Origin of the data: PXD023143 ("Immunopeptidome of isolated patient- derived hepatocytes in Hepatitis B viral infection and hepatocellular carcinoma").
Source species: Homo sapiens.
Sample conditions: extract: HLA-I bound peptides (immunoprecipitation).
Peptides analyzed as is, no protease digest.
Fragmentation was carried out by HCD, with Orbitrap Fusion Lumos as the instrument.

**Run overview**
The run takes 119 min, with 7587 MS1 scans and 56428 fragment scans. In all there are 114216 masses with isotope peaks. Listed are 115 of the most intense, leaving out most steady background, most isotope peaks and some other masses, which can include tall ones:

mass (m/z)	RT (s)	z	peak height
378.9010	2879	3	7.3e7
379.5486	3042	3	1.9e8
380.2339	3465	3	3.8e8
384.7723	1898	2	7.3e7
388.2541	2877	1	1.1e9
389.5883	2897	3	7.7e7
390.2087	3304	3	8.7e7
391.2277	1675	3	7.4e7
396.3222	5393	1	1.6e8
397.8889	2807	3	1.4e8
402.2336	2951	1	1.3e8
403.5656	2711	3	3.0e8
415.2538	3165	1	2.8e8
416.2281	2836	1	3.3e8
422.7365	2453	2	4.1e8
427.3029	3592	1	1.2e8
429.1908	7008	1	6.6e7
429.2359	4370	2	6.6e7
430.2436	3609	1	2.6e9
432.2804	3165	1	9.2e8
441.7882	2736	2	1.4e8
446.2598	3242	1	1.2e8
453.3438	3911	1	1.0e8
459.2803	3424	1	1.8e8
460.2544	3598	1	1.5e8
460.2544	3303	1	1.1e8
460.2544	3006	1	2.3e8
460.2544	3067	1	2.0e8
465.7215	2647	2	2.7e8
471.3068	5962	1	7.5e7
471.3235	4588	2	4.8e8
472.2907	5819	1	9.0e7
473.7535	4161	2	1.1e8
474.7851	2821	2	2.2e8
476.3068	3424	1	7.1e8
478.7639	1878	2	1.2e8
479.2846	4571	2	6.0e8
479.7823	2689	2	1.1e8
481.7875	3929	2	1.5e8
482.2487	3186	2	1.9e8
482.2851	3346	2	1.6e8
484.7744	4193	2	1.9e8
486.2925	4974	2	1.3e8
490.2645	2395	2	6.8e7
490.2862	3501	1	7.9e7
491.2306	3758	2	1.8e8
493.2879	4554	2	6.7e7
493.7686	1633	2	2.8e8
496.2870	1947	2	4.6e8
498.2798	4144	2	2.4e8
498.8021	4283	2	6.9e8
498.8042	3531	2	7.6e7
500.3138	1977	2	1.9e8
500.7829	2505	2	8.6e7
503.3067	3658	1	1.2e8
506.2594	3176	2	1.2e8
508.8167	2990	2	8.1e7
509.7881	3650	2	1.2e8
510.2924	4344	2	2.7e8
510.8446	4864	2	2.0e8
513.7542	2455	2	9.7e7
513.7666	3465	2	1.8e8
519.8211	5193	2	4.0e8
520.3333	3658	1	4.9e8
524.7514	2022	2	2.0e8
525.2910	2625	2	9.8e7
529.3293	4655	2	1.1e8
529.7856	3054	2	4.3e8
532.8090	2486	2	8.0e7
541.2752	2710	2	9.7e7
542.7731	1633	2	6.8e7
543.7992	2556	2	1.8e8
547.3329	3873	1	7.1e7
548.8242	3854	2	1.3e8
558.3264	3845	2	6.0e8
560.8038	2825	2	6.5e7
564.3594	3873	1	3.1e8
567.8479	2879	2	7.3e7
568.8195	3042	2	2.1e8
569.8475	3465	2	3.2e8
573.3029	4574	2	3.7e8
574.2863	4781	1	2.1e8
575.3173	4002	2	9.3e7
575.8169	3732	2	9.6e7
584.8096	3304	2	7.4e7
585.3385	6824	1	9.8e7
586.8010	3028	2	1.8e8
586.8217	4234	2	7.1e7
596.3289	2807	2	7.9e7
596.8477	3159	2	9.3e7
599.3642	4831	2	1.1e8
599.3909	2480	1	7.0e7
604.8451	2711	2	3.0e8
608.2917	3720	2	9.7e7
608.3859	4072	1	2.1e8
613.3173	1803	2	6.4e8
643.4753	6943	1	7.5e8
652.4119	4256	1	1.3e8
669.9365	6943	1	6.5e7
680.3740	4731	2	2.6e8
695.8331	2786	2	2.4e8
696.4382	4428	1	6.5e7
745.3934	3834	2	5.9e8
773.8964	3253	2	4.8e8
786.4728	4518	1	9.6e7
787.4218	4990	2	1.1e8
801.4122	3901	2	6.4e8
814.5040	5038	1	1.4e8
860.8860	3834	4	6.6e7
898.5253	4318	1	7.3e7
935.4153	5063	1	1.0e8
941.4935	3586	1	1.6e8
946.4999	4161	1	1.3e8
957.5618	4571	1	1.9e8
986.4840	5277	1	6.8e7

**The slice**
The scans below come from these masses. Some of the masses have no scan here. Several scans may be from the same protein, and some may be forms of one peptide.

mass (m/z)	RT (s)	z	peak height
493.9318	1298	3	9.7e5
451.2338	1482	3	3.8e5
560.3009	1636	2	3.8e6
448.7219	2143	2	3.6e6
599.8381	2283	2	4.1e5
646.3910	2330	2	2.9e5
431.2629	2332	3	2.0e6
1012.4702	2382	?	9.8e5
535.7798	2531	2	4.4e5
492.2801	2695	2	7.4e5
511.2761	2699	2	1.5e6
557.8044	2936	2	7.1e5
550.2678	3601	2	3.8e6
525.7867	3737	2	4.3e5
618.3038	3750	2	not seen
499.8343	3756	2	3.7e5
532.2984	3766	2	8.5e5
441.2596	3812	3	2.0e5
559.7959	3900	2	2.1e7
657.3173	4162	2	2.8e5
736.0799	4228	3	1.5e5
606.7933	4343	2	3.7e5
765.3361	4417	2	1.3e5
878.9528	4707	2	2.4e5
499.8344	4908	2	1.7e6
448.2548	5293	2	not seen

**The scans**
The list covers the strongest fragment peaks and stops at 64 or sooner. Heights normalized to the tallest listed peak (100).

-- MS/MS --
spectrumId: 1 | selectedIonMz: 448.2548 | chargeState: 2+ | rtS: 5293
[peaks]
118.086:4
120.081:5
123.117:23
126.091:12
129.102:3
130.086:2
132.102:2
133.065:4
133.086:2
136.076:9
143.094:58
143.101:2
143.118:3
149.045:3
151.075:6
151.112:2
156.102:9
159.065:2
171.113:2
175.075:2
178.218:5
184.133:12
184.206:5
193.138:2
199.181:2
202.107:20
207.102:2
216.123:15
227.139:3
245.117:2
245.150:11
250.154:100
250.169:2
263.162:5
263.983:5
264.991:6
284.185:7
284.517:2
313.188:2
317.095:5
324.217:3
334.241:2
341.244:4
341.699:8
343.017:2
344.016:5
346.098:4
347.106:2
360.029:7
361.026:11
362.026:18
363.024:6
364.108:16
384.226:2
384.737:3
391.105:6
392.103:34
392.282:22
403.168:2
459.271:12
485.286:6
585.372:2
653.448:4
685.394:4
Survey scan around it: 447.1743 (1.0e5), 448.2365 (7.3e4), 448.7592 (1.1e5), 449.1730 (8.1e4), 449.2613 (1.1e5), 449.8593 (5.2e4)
Matched peaks: no assignments
Interpretation: not identified

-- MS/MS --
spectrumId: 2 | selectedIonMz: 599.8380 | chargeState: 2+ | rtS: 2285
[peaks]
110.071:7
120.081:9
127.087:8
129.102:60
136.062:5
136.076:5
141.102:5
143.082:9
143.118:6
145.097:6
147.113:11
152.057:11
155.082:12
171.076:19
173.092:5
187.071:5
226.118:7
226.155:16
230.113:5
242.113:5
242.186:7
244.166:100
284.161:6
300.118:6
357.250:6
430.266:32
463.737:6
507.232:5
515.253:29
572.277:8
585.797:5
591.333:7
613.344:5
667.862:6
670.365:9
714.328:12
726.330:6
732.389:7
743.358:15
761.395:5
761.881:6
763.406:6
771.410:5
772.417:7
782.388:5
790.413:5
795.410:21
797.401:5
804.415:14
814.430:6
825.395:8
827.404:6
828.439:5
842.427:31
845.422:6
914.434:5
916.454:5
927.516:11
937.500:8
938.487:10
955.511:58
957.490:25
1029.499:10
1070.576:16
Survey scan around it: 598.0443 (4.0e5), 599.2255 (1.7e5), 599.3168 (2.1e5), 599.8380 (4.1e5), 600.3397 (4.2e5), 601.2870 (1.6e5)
Matched peaks: 147.113 -> y1, 244.166 -> y2, 357.250 -> y3, 828.439 -> y7, 957.490 -> y8, 1070.576 -> y9, 242.186 -> b2, 743.358 -> b6, 842.427 -> b7, 955.511 -> b8, 129.102 -> y1-H2O, 226.155 -> y2-H2O, 726.330 -> b6-NH3, 825.395 -> b7-NH3, 937.500 -> b8-H2O, 938.487 -> b8-NH3, 814.430 -> a7, 927.516 -> a8
Interpretation: KLEENEVIPK 99%
Protein: Syndecan-4 (SDC4, P31431)

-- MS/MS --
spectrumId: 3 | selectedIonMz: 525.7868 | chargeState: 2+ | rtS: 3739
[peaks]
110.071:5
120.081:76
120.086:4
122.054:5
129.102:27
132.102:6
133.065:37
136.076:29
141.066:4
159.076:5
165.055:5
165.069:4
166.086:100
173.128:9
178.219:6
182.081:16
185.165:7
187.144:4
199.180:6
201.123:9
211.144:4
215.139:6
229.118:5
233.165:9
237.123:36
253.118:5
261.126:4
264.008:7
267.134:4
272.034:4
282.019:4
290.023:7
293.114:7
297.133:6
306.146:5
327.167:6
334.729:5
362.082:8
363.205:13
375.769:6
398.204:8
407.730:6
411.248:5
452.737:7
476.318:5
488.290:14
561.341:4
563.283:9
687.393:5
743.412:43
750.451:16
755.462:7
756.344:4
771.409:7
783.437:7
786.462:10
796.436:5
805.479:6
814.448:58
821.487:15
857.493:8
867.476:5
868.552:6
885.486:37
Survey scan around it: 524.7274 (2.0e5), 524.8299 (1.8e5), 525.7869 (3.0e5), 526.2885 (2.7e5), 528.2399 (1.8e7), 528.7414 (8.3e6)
Matched peaks: 166.086 -> y1, 237.123 -> y2, 563.283 -> y6, 488.290 -> b4, 743.412 -> b7, 814.448 -> b8, 407.730 -> b8(2+), 885.486 -> b9, 211.144 -> b2-NH3, 363.205 -> b7-H2O(2+), 750.451 -> b8-CH4SO, 796.436 -> b8-H2O, 821.487 -> b9-CH4SO, 867.476 -> b9-H2O, 857.493 -> a9, 141.066 -> TG-H2O internal, 159.076 -> TG internal, 261.126 -> M[Oxidation]L internal, 327.167 -> PTGA internal, 398.204 -> PTGAA internal, 120.081 -> immonium F
Interpretation: KVM[Oxidation]LPTGAAF 90%
Protein: CXXC-type zinc finger protein 5 (CXXC5, Q7LFL8)

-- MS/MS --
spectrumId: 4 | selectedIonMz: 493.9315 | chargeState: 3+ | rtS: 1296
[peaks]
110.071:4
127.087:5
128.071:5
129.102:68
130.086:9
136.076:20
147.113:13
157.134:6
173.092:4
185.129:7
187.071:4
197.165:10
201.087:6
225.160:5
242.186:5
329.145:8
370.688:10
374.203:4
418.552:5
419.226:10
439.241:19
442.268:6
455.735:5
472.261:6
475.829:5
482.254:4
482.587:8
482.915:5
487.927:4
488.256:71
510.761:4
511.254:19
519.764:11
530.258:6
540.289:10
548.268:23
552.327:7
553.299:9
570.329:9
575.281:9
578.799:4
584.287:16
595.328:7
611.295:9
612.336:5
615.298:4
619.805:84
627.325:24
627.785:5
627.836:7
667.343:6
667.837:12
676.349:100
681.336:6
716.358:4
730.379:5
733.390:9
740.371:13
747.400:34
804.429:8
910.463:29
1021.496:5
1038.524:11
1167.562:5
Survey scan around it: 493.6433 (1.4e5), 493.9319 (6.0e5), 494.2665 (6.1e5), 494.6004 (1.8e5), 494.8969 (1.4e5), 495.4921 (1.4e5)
Matched peaks: 147.113 -> y1, 419.226 -> y4, 548.268 -> y5, 747.400 -> y7, 374.203 -> y7(2+), 910.463 -> y8, 455.735 -> y8(2+), 1038.524 -> y9, 519.764 -> y9(2+), 1167.562 -> y10, 584.287 -> y10(2+), 619.805 -> y11(2+), 676.349 -> y12(2+), 242.186 -> b2, 442.268 -> b4, 570.329 -> b5, 733.390 -> b6, 804.429 -> b7, 667.343 -> b12(2+), 129.102 -> y1-H2O, 130.086 -> y1-NH3, 530.258 -> y5-H2O, 730.379 -> y7-NH3, 1021.496 -> y9-NH3, 510.761 -> y9-H2O(2+), 511.254 -> y9-NH3(2+), 575.281 -> y10-H2O(2+), 611.295 -> y11-NH3(2+), 667.837 -> y12-NH3(2+), 225.160 -> b2-NH3, 553.299 -> b5-NH3, 716.358 -> b6-NH3, 487.927 -> precursor-H2O(3+), 488.256 -> precursor-NH3(3+), 157.134 -> LA-CO internal, 173.092 -> AE-CO internal, 185.129 -> LA internal, 201.087 -> AE internal, 329.145 -> AEQ internal, 136.076 -> immonium Y
Interpretation: KLAEQYAKENGTK 99%
Protein: Ornithine transcarbamylase, mitochondrial (OTC, P00480)

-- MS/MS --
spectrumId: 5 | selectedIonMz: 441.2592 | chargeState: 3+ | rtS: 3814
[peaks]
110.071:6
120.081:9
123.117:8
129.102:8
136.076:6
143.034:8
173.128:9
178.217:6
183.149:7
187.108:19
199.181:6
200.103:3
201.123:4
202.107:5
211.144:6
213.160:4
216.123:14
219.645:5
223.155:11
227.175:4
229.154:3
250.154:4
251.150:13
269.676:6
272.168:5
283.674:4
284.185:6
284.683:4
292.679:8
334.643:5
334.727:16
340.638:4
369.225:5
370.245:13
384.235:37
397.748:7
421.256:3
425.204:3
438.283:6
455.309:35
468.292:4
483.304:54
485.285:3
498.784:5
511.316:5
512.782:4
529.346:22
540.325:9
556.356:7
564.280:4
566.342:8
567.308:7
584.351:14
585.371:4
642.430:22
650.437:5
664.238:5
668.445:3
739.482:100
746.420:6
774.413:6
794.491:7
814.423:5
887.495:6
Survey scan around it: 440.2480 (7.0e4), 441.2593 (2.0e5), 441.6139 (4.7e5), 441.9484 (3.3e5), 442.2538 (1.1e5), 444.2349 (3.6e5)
Matched peaks: 272.168 -> y2, 369.225 -> y3, 468.292 -> y4, 794.491 -> y7, 397.748 -> y7(2+), 227.175 -> b2, 199.181 -> a2
Interpretation: LLWDPTKVPPR 90%
Protein: Flavin reductase (NADPH) (BLVRB, P30043)

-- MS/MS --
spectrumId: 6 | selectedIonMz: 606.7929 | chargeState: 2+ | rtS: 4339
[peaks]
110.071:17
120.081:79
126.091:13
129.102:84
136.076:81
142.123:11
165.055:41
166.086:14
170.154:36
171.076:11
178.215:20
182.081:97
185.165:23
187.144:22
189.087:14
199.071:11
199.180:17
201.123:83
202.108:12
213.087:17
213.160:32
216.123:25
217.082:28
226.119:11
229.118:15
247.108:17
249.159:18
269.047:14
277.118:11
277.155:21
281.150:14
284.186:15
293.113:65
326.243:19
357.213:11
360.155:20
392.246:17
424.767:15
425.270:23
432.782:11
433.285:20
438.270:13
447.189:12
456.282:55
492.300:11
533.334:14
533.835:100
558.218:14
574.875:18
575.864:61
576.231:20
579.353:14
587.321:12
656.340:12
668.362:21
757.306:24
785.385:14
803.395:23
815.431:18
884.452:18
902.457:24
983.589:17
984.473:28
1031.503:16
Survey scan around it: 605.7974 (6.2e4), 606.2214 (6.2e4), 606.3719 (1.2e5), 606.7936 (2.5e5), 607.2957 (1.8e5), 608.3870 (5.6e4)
Matched peaks: 182.081 -> y1, 757.306 -> y6, 984.473 -> y8, 229.118 -> b2, 357.213 -> b3, 456.282 -> b4, 668.362 -> b6, 815.431 -> b7, 902.457 -> b8, 1031.503 -> b9, 293.113 -> y2-H2O, 438.270 -> b4-H2O, 884.452 -> b8-H2O, 201.123 -> a2, 360.155 -> PDF internal, 447.189 -> PDFS internal, 576.231 -> PDFSE internal, 120.081 -> immonium F, 136.076 -> immonium Y
Interpretation: DIKVPDFSEY 99%
Protein: Putative cytochrome b-c1 complex subunit Rieske-like protein 1 (UQCRFS1P1, P0C7P4) (or a close relative)

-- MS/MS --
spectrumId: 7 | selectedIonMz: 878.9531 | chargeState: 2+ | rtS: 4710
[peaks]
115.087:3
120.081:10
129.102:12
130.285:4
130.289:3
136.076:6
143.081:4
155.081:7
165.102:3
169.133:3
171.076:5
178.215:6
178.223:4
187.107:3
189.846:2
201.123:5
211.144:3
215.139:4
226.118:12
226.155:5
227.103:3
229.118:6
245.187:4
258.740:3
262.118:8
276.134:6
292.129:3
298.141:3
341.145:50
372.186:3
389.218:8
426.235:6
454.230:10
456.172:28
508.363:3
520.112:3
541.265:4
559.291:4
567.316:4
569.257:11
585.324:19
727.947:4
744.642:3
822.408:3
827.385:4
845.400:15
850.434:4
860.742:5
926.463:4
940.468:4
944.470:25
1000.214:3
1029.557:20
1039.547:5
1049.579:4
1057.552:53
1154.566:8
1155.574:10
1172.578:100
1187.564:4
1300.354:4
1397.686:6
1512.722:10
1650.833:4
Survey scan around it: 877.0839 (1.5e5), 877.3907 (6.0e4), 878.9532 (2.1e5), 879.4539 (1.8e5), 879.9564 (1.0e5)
Matched peaks: 245.187 -> y2, 585.324 -> y5, 845.400 -> b7, 944.470 -> b8, 1057.552 -> b9, 1172.578 -> b10, 1397.686 -> b12, 1512.722 -> b13, 567.316 -> y5-H2O, 827.385 -> b7-H2O, 926.463 -> b8-H2O, 1039.547 -> b9-H2O, 1154.566 -> b10-H2O, 1029.557 -> a9, 201.123 -> SI internal, 226.118 -> PQ internal, 229.118 -> EV internal, 341.145 -> DPQ internal, 454.230 -> IDPQ internal, 456.172 -> DPQD internal, 1155.574 -> b10-H2O isotope
Interpretation: ESIRETEVIDPQDLL 90%
Protein: Syndecan-4 (SDC4, P31431)

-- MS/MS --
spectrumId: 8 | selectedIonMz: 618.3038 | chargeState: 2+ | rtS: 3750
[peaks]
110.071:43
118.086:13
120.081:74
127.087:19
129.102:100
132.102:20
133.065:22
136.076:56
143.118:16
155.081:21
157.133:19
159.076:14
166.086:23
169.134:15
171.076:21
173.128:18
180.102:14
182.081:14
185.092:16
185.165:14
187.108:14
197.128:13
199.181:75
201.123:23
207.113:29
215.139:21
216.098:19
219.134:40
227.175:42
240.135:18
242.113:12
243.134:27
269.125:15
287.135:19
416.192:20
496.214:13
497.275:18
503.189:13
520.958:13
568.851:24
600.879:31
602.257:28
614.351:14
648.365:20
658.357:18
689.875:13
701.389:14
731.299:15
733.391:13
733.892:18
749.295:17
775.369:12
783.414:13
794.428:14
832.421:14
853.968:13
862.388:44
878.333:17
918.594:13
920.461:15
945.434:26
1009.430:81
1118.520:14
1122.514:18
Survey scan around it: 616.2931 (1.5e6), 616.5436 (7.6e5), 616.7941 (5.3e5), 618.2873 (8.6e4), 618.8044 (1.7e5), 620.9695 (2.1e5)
Matched peaks: 132.102 -> y1, 497.275 -> y4, 775.369 -> y6, 862.388 -> y7, 1009.430 -> y8, 1122.514 -> y9, 227.175 -> b2, 243.134 -> y2-H2O, 945.434 -> y8-CH4SO, 496.214 -> y8-H2O(2+), 199.181 -> a2, 503.189 -> SYDH internal, 110.071 -> immonium H, 136.076 -> immonium Y
Interpretation: ILM[Oxidation]SYDHVEL 99%
Protein: WW domain-binding protein 2 (WBP2, Q969T9)

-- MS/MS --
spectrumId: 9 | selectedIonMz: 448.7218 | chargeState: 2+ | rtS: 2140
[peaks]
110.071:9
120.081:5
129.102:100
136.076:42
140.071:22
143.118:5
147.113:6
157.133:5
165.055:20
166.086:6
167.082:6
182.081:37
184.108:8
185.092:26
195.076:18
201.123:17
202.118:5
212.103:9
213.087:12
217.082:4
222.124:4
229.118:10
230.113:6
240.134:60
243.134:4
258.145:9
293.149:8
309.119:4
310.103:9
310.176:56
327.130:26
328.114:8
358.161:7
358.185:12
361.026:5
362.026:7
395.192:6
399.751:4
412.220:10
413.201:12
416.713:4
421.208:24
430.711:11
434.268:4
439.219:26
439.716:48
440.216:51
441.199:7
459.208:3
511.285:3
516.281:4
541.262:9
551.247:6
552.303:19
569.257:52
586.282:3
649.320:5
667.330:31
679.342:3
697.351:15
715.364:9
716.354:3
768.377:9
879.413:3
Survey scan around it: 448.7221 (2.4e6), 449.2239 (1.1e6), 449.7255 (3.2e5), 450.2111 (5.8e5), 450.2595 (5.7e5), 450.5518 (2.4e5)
Matched peaks: 182.081 -> y1, 310.176 -> y2, 439.219 -> y3, 552.303 -> y4, 667.330 -> y5, 768.377 -> y6, 230.113 -> b2, 715.364 -> b6, 358.185 -> b6(2+), 293.149 -> y2-NH3, 421.208 -> y3-H2O, 649.320 -> y5-H2O, 212.103 -> b2-H2O, 213.087 -> b2-NH3, 327.130 -> b3-H2O, 328.114 -> b3-NH3, 441.199 -> b4-NH3, 569.257 -> b5-H2O, 697.351 -> b6-H2O, 202.118 -> a2, 439.716 -> precursor-H2O(2+), 201.123 -> DL-CO internal, 217.082 -> TD internal, 229.118 -> DL internal, 240.134 -> EK-H2O internal, 243.134 -> LE internal, 258.145 -> EK internal, 358.161 -> DLE internal, 459.208 -> TDLE internal, 136.076 -> immonium Y, 440.216 -> precursor-H2O(2+) isotope
Interpretation: QTDLEKY 90%

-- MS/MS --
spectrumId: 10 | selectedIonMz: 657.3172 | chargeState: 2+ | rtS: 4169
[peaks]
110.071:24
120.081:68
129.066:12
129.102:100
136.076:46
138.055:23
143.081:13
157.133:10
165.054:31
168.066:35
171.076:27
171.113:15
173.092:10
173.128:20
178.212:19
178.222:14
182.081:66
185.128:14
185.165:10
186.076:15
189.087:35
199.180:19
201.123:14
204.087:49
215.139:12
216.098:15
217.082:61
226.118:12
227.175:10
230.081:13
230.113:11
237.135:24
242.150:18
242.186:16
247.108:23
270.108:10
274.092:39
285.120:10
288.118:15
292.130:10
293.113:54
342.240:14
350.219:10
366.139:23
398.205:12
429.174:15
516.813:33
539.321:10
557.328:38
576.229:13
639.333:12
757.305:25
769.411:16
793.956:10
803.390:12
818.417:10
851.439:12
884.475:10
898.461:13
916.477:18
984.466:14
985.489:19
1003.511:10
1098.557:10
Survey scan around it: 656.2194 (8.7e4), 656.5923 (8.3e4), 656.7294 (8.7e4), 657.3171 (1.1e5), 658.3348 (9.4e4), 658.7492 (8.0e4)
Relative to scan 6, the neutral mass is about 101.05 Da heavier. The peaks in common include that scan's y1, y6 and y8. Shifted by that mass: scan 6's b4 to 557.328 (b5 here), b6 to 769.411 (b7 here), b7 to 916.477 (b8 here), b8 to 1003.511 (b9 here).
Matched peaks: 182.081 -> y1, 757.305 -> y6, 984.466 -> y8, 217.082 -> b2, 557.328 -> b5, 769.411 -> b7, 916.477 -> b8, 1003.511 -> b9, 293.113 -> y2-H2O, 539.321 -> b5-H2O, 898.461 -> b8-H2O, 189.087 -> a2, 576.229 -> PDFSE internal, 120.081 -> immonium F, 136.076 -> immonium Y
Interpretation: TDIKVPDFSEY 99%
Protein: Putative cytochrome b-c1 complex subunit Rieske-like protein 1 (UQCRFS1P1, P0C7P4) (or a close relative)

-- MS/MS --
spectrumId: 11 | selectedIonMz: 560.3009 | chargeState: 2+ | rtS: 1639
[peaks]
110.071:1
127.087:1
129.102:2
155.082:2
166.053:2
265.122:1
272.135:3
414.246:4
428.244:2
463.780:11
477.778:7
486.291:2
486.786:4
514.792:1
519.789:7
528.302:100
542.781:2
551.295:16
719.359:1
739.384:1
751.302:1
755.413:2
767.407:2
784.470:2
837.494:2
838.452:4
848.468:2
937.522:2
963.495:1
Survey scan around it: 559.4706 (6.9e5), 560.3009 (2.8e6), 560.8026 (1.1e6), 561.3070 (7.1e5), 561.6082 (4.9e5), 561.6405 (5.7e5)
Matched peaks: 166.053 -> y1, 265.122 -> y2, 848.468 -> y7, 963.495 -> y8, 272.135 -> b2, 428.244 -> b7(2+), 477.778 -> b8(2+), 784.470 -> y7-CH4SO, 739.384 -> b6-NH3, 838.452 -> b7-NH3, 937.522 -> b8-NH3, 528.302 -> precursor-CH4SO(2+), 551.295 -> precursor-H2O(2+)
Interpretation: RDQVRTVVM[Oxidation] 99%
Protein: SH3 domain and tetratricopeptide repeat-containing protein 1 (SH3TC1, Q8TE82)

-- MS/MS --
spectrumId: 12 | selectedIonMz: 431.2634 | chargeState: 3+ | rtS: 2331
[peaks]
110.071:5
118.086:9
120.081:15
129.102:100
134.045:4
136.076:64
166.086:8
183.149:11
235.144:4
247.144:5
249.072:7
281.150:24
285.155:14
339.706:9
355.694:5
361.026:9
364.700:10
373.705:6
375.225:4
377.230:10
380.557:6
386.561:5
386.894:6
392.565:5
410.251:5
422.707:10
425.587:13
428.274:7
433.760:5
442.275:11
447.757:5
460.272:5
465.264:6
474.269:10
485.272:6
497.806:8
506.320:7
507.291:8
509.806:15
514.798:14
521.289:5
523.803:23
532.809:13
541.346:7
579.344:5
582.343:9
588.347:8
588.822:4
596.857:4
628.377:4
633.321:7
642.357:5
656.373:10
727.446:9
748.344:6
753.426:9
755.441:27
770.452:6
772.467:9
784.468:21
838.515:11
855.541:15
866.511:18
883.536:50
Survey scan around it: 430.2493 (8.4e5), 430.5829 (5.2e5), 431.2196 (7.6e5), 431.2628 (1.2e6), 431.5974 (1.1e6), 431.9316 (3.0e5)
Matched peaks: 118.086 -> y1, 281.150 -> y2, 579.344 -> y5, 532.809 -> y9(2+), 582.343 -> y10(2+), 770.452 -> b7, 883.536 -> b8, 442.275 -> b8(2+), 506.320 -> b9(2+), 523.803 -> y9-H2O(2+), 753.426 -> b7-NH3, 866.511 -> b8-NH3, 433.760 -> b8-NH3(2+), 497.806 -> b9-NH3(2+), 855.541 -> a8, 425.587 -> precursor-NH3(3+), 136.076 -> immonium Y
Interpretation: KVLRESGLKYV 99%
Protein: Flavin reductase (NADPH) (BLVRB, P30043)

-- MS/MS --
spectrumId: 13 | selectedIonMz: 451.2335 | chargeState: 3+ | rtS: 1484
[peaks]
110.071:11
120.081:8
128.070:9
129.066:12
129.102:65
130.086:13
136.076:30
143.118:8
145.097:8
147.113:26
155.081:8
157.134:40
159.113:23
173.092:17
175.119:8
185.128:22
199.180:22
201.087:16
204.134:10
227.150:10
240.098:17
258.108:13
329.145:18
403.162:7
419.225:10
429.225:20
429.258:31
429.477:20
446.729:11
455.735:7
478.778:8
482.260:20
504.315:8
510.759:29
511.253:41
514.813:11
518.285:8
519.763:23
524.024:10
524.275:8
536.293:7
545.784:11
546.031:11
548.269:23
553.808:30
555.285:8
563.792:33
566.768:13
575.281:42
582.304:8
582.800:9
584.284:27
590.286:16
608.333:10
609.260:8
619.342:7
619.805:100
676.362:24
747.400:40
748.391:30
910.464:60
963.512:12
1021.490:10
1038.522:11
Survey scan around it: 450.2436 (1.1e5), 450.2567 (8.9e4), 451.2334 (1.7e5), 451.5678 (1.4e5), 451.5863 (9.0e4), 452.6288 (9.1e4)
Compared with scan 4, this peptide measures about 128.09 Da lighter. The peaks in common include scan 4's y5, y7, y8, y8(2+), y9, y9(2+), y10(2+) and y11(2+).
Matched peaks: 147.113 -> y1, 419.225 -> y4, 548.269 -> y5, 676.362 -> y6, 747.400 -> y7, 910.464 -> y8, 455.735 -> y8(2+), 1038.522 -> y9, 519.763 -> y9(2+), 584.284 -> y10(2+), 619.805 -> y11(2+), 185.128 -> b2, 129.102 -> y1-H2O, 130.086 -> y1-NH3, 446.729 -> y8-H2O(2+), 1021.490 -> y9-NH3, 510.759 -> y9-H2O(2+), 511.253 -> y9-NH3(2+), 575.281 -> y10-H2O(2+), 157.134 -> a2, 173.092 -> AE-CO internal, 201.087 -> AE internal, 240.098 -> EQ-H2O internal, 258.108 -> EQ internal, 329.145 -> AEQ internal, 136.076 -> immonium Y
Interpretation: LAEQYAKENGTK 99%
Protein: Ornithine transcarbamylase, mitochondrial (OTC, P00480)

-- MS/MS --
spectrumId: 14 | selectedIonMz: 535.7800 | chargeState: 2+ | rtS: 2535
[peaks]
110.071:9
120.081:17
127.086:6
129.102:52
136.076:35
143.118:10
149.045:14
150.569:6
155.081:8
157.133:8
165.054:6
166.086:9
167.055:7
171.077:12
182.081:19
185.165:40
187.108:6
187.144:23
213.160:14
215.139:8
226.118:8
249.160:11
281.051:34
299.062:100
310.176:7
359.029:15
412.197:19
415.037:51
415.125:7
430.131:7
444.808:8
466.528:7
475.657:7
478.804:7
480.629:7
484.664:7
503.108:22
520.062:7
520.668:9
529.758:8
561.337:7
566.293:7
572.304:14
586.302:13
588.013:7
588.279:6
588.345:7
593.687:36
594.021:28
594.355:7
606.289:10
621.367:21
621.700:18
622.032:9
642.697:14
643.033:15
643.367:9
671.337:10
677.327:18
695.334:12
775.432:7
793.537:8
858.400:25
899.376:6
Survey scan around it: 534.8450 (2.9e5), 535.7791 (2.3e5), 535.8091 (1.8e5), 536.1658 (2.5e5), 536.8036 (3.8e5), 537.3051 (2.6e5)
Matched peaks: 182.081 -> y1, 566.293 -> y5, 695.334 -> y6, 858.400 -> y7, 213.160 -> b2, 677.327 -> y6-H2O, 185.165 -> a2, 136.076 -> immonium Y
Interpretation: VLYENKAAY 99%
Protein: Protein Niban 2 (NIBAN2, Q96TA1)

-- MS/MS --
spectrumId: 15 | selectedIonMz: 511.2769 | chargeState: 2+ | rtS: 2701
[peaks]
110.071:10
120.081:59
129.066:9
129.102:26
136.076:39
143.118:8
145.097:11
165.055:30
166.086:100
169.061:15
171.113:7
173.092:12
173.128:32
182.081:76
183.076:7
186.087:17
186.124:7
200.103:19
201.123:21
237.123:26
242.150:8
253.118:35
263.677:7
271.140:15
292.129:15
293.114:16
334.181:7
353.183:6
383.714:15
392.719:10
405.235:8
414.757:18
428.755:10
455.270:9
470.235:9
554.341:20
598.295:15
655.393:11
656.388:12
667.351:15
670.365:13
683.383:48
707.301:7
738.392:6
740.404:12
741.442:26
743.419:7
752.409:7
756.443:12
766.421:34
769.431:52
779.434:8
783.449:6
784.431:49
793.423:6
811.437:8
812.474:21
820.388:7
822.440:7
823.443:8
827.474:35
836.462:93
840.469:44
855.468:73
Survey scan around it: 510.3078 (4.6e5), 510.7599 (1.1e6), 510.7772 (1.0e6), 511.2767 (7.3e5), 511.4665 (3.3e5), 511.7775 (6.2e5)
Matched peaks: 182.081 -> y1, 253.118 -> y2, 779.434 -> y7, 836.462 -> y8, 186.087 -> b2, 670.365 -> b7, 769.431 -> b8, 840.469 -> b9, 169.061 -> b2-NH3, 752.409 -> b8-NH3, 823.443 -> b9-NH3, 812.474 -> a9, 136.076 -> immonium Y
Interpretation: GQGTRLGVAY 99%
Protein: UDP-N-acetylhexosamine pyrophosphorylase (UAP1, Q16222)

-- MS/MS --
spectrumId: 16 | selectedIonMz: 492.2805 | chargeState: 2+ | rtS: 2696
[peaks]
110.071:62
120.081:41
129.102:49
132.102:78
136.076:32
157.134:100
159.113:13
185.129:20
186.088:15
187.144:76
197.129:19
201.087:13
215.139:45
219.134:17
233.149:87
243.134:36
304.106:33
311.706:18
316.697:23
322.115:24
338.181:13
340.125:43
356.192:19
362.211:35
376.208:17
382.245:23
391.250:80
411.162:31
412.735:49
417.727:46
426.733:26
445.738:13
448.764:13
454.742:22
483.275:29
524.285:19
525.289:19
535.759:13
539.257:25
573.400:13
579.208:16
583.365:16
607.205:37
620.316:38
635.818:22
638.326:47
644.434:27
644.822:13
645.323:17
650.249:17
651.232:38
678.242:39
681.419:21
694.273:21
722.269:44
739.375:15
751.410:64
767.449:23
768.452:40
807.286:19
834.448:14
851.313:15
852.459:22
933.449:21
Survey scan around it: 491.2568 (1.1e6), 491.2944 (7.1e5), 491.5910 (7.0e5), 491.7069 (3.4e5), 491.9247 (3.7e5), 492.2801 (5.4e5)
Matched peaks: 132.102 -> y1, 233.149 -> y2, 573.400 -> y5, 644.434 -> y6, 391.250 -> y7(2+), 448.764 -> y8(2+), 340.125 -> b3, 411.162 -> b4, 539.257 -> b5, 638.326 -> b6, 751.410 -> b7, 376.208 -> b7(2+), 852.459 -> b8, 426.733 -> b8(2+), 215.139 -> y2-H2O, 382.245 -> y7-H2O(2+), 322.115 -> b3-H2O, 620.316 -> b6-H2O, 834.448 -> b8-H2O, 417.727 -> b8-H2O(2+), 483.275 -> precursor-H2O(2+), 110.071 -> immonium H
Interpretation: SDHAKVLTL 99%
Protein: Eukaryotic translation initiation factor 5 (EIF5, P55010)

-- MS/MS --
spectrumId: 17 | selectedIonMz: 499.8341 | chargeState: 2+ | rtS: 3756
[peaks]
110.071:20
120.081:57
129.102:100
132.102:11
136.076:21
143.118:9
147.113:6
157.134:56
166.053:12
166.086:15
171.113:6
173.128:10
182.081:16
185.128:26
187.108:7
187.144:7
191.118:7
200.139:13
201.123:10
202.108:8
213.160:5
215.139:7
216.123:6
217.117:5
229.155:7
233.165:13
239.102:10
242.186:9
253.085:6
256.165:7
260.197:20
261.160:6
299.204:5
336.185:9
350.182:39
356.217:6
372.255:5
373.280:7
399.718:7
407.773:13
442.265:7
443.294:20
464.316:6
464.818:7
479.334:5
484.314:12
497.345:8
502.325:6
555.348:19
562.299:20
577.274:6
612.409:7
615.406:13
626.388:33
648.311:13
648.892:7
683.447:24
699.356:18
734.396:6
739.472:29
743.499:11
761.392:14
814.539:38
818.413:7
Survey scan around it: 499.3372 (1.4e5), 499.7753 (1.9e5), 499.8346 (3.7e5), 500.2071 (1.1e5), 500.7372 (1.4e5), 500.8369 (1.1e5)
Matched peaks: 132.102 -> y1, 260.197 -> y2, 373.280 -> y3, 502.325 -> y4, 615.406 -> y5, 743.499 -> y6, 372.255 -> y6(2+), 814.539 -> y7, 407.773 -> y7(2+), 464.316 -> y8(2+), 185.128 -> b2, 256.165 -> b3, 497.345 -> b5, 626.388 -> b6, 739.472 -> b7, 242.186 -> y2-H2O, 484.314 -> y4-H2O, 299.204 -> y5-H2O(2+), 479.334 -> b5-H2O, 157.134 -> a2, 356.217 -> IEI internal, 442.265 -> AKIE internal
Interpretation: ALAKIEIKL 99%
Protein: Putative cytochrome b-c1 complex subunit Rieske-like protein 1 (UQCRFS1P1, P0C7P4) (or a close relative)

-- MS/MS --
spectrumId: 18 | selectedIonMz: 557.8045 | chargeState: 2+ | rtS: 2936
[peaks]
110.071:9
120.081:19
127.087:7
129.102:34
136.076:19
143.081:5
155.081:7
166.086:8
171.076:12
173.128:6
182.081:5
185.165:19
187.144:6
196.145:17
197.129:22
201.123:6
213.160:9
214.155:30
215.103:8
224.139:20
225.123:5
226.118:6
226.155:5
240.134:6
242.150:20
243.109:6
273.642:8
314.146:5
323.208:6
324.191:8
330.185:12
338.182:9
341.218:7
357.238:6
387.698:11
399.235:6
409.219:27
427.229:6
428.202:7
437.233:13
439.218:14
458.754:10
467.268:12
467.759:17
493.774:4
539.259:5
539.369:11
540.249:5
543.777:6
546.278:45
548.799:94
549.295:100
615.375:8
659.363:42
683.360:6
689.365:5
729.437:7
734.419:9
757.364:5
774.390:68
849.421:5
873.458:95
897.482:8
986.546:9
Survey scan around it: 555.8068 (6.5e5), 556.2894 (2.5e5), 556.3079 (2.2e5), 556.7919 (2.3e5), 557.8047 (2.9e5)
Matched peaks: 182.081 -> y1, 338.182 -> y2, 409.219 -> y3, 546.278 -> y4, 273.642 -> y4(2+), 659.363 -> y5, 330.185 -> y5(2+), 774.390 -> y6, 387.698 -> y6(2+), 873.458 -> y7, 437.233 -> y7(2+), 986.546 -> y8, 493.774 -> y8(2+), 242.150 -> b2, 341.218 -> b3, 467.268 -> b8(2+), 757.364 -> y6-NH3, 224.139 -> b2-H2O, 225.123 -> b2-NH3, 323.208 -> b3-H2O, 324.191 -> b3-NH3, 439.218 -> b4-NH3, 689.365 -> b6-NH3, 458.754 -> b8-NH3(2+), 214.155 -> a2, 548.799 -> precursor-H2O(2+), 549.295 -> precursor-NH3(2+), 185.165 -> LV-CO internal, 213.160 -> LV internal, 215.103 -> VD internal, 110.071 -> immonium H, 136.076 -> immonium Y
Interpretation: QLVDLHARY 99%
Protein: Phospholipid hydroperoxide glutathione peroxidase GPX4 (GPX4, P36969)

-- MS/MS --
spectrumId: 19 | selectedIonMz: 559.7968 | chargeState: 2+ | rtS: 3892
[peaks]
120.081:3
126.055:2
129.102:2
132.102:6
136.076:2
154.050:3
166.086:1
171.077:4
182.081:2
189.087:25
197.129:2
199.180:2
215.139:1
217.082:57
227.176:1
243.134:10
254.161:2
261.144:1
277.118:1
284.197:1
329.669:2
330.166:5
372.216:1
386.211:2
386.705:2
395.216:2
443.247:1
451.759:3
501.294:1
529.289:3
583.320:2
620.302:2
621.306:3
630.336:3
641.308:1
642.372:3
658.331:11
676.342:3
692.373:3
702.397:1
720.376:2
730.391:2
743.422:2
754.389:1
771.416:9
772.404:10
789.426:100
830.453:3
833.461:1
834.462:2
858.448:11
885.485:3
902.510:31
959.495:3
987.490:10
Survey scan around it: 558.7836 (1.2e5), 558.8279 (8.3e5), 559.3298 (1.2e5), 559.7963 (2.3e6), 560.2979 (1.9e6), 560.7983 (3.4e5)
Matched peaks: 132.102 -> y1, 261.144 -> y2, 692.373 -> y5, 789.426 -> y6, 395.216 -> y6(2+), 902.510 -> y7, 451.759 -> y7(2+), 217.082 -> b2, 330.166 -> b3, 583.320 -> b5, 730.391 -> b6, 858.448 -> b7, 987.490 -> b8, 243.134 -> y2-H2O, 771.416 -> y6-H2O, 772.404 -> y6-NH3, 386.211 -> y6-H2O(2+), 386.705 -> y6-NH3(2+), 885.485 -> y7-NH3, 443.247 -> y7-NH3(2+), 189.087 -> a2, 702.397 -> a6, 830.453 -> a7, 959.495 -> a8, 254.161 -> PR internal, 529.289 -> PRFQ internal, 658.331 -> PRFQE internal, 120.081 -> immonium F
Interpretation: SELPRFQEL 99%
Protein: Protein Niban 2 (NIBAN2, Q96TA1)

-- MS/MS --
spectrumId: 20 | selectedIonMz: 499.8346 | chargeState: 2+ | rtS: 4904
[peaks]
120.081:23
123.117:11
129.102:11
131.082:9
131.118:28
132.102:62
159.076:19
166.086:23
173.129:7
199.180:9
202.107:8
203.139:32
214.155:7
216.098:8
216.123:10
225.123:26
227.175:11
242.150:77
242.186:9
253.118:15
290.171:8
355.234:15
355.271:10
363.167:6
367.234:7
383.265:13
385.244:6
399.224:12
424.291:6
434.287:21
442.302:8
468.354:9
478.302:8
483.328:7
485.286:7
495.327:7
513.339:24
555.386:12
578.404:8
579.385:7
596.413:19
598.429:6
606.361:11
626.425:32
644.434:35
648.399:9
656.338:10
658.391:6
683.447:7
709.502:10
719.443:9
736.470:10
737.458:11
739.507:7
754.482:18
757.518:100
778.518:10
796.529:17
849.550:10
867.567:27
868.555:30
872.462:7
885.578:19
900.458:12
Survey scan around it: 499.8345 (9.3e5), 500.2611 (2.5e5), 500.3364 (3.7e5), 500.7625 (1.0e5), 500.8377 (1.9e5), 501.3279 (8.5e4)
Matched peaks: 132.102 -> y1, 203.139 -> y2, 290.171 -> y3, 644.434 -> y6, 757.518 -> y7, 885.578 -> y8, 242.150 -> b2, 355.234 -> b3, 483.328 -> b4, 596.413 -> b5, 709.502 -> b6, 796.529 -> b7, 867.567 -> b8, 434.287 -> b8(2+), 385.244 -> y4-H2O, 626.425 -> y6-H2O, 739.507 -> y7-H2O, 868.555 -> y8-NH3, 225.123 -> b2-NH3, 578.404 -> b5-H2O, 579.385 -> b5-NH3, 778.518 -> b7-H2O, 849.550 -> b8-H2O, 214.155 -> a2, 131.082 -> SA-CO internal, 159.076 -> SA internal, 199.180 -> LL-CO internal, 227.175 -> LL internal, 242.186 -> IK internal, 355.271 -> IKL internal, 442.302 -> KLLS internal, 468.354 -> IKLL internal
Interpretation: IQIKLLSAL 99%
Protein: HEAT repeat-containing protein 3 (HEATR3, Q7Z4Q2)

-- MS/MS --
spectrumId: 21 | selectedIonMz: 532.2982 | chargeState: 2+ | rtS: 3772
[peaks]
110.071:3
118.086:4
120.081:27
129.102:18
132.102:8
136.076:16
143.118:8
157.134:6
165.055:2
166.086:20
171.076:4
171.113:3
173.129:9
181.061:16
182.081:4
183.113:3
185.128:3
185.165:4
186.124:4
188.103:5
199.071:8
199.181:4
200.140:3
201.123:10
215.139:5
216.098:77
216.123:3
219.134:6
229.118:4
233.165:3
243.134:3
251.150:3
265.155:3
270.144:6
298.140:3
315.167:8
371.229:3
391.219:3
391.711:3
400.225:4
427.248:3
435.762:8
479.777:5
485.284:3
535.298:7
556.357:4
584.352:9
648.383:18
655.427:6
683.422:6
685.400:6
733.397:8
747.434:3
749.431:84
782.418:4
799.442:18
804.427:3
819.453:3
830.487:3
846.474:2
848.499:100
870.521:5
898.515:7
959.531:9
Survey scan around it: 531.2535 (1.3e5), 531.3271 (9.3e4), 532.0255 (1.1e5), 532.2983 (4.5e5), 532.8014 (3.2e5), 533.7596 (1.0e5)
Matched peaks: 166.086 -> y1, 265.155 -> y2, 535.298 -> y4, 648.383 -> y5, 749.431 -> y6, 848.499 -> y7, 216.098 -> b2, 315.167 -> b3, 685.400 -> b6, 799.442 -> b7, 400.225 -> b7(2+), 898.515 -> b8, 830.487 -> y7-H2O, 959.531 -> y8-NH3, 479.777 -> y8-H2O(2+), 199.071 -> b2-NH3, 298.140 -> b3-NH3, 782.418 -> b7-NH3, 391.219 -> b7-H2O(2+), 391.711 -> b7-NH3(2+), 188.103 -> a2, 870.521 -> a8, 173.129 -> VT-CO internal, 183.113 -> VT-H2O internal, 201.123 -> VT internal, 215.139 -> TL internal, 485.284 -> TLRN internal, 120.081 -> immonium F
Interpretation: SQVTLRNVF 99%
Protein: Protein O-mannosyl-transferase 1 (POMT1, Q9Y6A1)

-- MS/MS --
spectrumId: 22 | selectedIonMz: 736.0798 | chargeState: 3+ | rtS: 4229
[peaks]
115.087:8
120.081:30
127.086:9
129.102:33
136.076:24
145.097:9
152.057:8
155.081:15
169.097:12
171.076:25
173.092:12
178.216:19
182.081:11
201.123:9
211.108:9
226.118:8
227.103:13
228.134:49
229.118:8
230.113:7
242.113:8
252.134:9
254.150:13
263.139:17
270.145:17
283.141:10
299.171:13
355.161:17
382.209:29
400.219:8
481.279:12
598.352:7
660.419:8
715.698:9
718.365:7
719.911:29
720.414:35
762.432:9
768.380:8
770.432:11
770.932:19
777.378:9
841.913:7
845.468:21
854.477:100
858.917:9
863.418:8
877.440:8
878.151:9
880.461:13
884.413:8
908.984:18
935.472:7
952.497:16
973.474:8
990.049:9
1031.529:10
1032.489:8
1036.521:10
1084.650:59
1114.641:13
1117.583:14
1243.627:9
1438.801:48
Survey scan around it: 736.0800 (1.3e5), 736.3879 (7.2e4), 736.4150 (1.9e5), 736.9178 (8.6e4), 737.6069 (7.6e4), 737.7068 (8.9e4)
Matched peaks: 263.139 -> y2, 660.419 -> y5, 1084.650 -> y9, 1438.801 -> y12, 719.911 -> y12(2+), 770.432 -> y13(2+), 854.477 -> y15(2+), 990.049 -> y18(2+), 228.134 -> b2, 299.171 -> b3, 400.219 -> b4, 845.468 -> y15-H2O(2+), 211.108 -> b2-NH3, 382.209 -> b4-H2O, 481.279 -> b5-H2O, 145.097 -> AT-CO internal, 155.081 -> AT-H2O internal, 169.097 -> PA internal, 173.092 -> AT internal, 201.123 -> TV internal, 226.118 -> QP internal, 227.103 -> PE internal, 229.118 -> LD internal, 252.134 -> PAT-H2O internal, 270.145 -> PAT internal, 355.161 -> PEQ internal, 120.081 -> immonium F, 720.414 -> y12(2+) isotope, 770.932 -> y13(2+) isotope
Interpretation: VQATVPATPEQPVLDLKRPF 90%
Protein: Putative cytochrome b-c1 complex subunit Rieske-like protein 1 (UQCRFS1P1, P0C7P4) (or a close relative)

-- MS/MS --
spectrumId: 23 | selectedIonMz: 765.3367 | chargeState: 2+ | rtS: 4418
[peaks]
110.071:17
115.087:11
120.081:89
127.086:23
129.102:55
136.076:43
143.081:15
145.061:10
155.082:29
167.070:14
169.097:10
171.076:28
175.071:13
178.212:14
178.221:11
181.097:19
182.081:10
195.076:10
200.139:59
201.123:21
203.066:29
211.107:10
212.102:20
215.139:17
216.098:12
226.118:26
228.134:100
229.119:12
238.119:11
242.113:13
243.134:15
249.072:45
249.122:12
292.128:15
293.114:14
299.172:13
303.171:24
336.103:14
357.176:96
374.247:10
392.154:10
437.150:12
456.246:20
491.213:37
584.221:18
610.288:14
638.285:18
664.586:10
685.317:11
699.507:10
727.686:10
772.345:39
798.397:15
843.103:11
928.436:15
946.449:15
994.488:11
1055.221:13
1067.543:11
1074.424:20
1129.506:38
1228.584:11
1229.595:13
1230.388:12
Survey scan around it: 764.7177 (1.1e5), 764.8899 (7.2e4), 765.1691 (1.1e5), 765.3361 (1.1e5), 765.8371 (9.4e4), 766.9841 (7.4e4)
Matched peaks: 249.072 -> y2, 336.103 -> y3, 437.150 -> y4, 584.221 -> y5, 1074.424 -> y9, 228.134 -> b2, 357.176 -> b3, 456.246 -> b4, 946.449 -> b8, 211.107 -> b2-NH3, 928.436 -> b8-H2O, 200.139 -> a2, 491.213 -> PTYE internal, 638.285 -> PTYEF internal, 120.081 -> immonium F, 136.076 -> immonium Y
Interpretation: NLEVPTYEFTSDD 99%
Protein: Putative cytochrome b-c1 complex subunit Rieske-like protein 1 (UQCRFS1P1, P0C7P4) (or a close relative)

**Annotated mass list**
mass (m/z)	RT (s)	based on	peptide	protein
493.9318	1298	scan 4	KLAEQYAKENGTK	OTC
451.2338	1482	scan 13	LAEQYAKENGTK	OTC
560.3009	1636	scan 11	RDQVRTVVM[Oxidation]	SH3TC1
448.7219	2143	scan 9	QTDLEKY	-
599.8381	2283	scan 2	KLEENEVIPK	SDC4
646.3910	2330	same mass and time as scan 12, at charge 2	KVLRESGLKYV	BLVRB
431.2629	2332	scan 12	KVLRESGLKYV	BLVRB
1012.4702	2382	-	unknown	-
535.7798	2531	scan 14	VLYENKAAY	NIBAN2
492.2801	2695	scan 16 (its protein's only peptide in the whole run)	SDHAKVLTL	EIF5 (rests on one peptide)
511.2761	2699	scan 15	GQGTRLGVAY	UAP1
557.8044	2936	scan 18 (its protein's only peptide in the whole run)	QLVDLHARY	GPX4 (rests on one peptide)
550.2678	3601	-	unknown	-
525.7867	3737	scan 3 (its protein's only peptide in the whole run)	KVM[Oxidation]LPTGAAF	CXXC5 (rests on one peptide)
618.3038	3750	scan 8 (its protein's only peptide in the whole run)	ILM[Oxidation]SYDHVEL	WBP2 (rests on one peptide)
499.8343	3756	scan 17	ALAKIEIKL	UQCRFS1P1 (or a close relative)
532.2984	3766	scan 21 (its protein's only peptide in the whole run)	SQVTLRNVF	POMT1 (rests on one peptide)
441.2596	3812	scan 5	LLWDPTKVPPR	BLVRB
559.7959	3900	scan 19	SELPRFQEL	NIBAN2
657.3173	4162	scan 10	TDIKVPDFSEY	UQCRFS1P1 (or a close relative)
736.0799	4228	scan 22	VQATVPATPEQPVLDLKRPF	UQCRFS1P1 (or a close relative)
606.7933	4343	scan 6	DIKVPDFSEY	UQCRFS1P1 (or a close relative)
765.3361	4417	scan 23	NLEVPTYEFTSDD	UQCRFS1P1 (or a close relative)
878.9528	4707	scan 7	ESIRETEVIDPQDLL	SDC4
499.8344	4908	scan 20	IQIKLLSAL	HEATR3
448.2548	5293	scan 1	unknown	-

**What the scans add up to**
- Scans 2 and 7: 2 peptides of Syndecan-4 (SDC4, P31431). These scans cover residues 19-33 and 105-114 of its 198 residues.
- Scans 4 and 13: 2 peptides of Ornithine transcarbamylase, mitochondrial (OTC, P00480). These scans cover residues 231-243 of its 354 residues.
- Scans 5 and 12: 2 peptides of Flavin reductase (NADPH) (BLVRB, P30043). These scans cover residues 114-124 and 137-147 of its 206 residues.
- Scans 6, 10, 17, 22 and 23: 5 peptides of Putative cytochrome b-c1 complex subunit Rieske-like protein 1 (UQCRFS1P1, P0C7P4). These scans cover residues 39-58, 90-100, 157-165 and 266-278 of its 283 residues. Each could also come from a close relative.
- Scans 14 and 19: 2 peptides of Protein Niban 2 (NIBAN2, Q96TA1). These scans cover residues 99-107 and 514-522 of its 746 residues.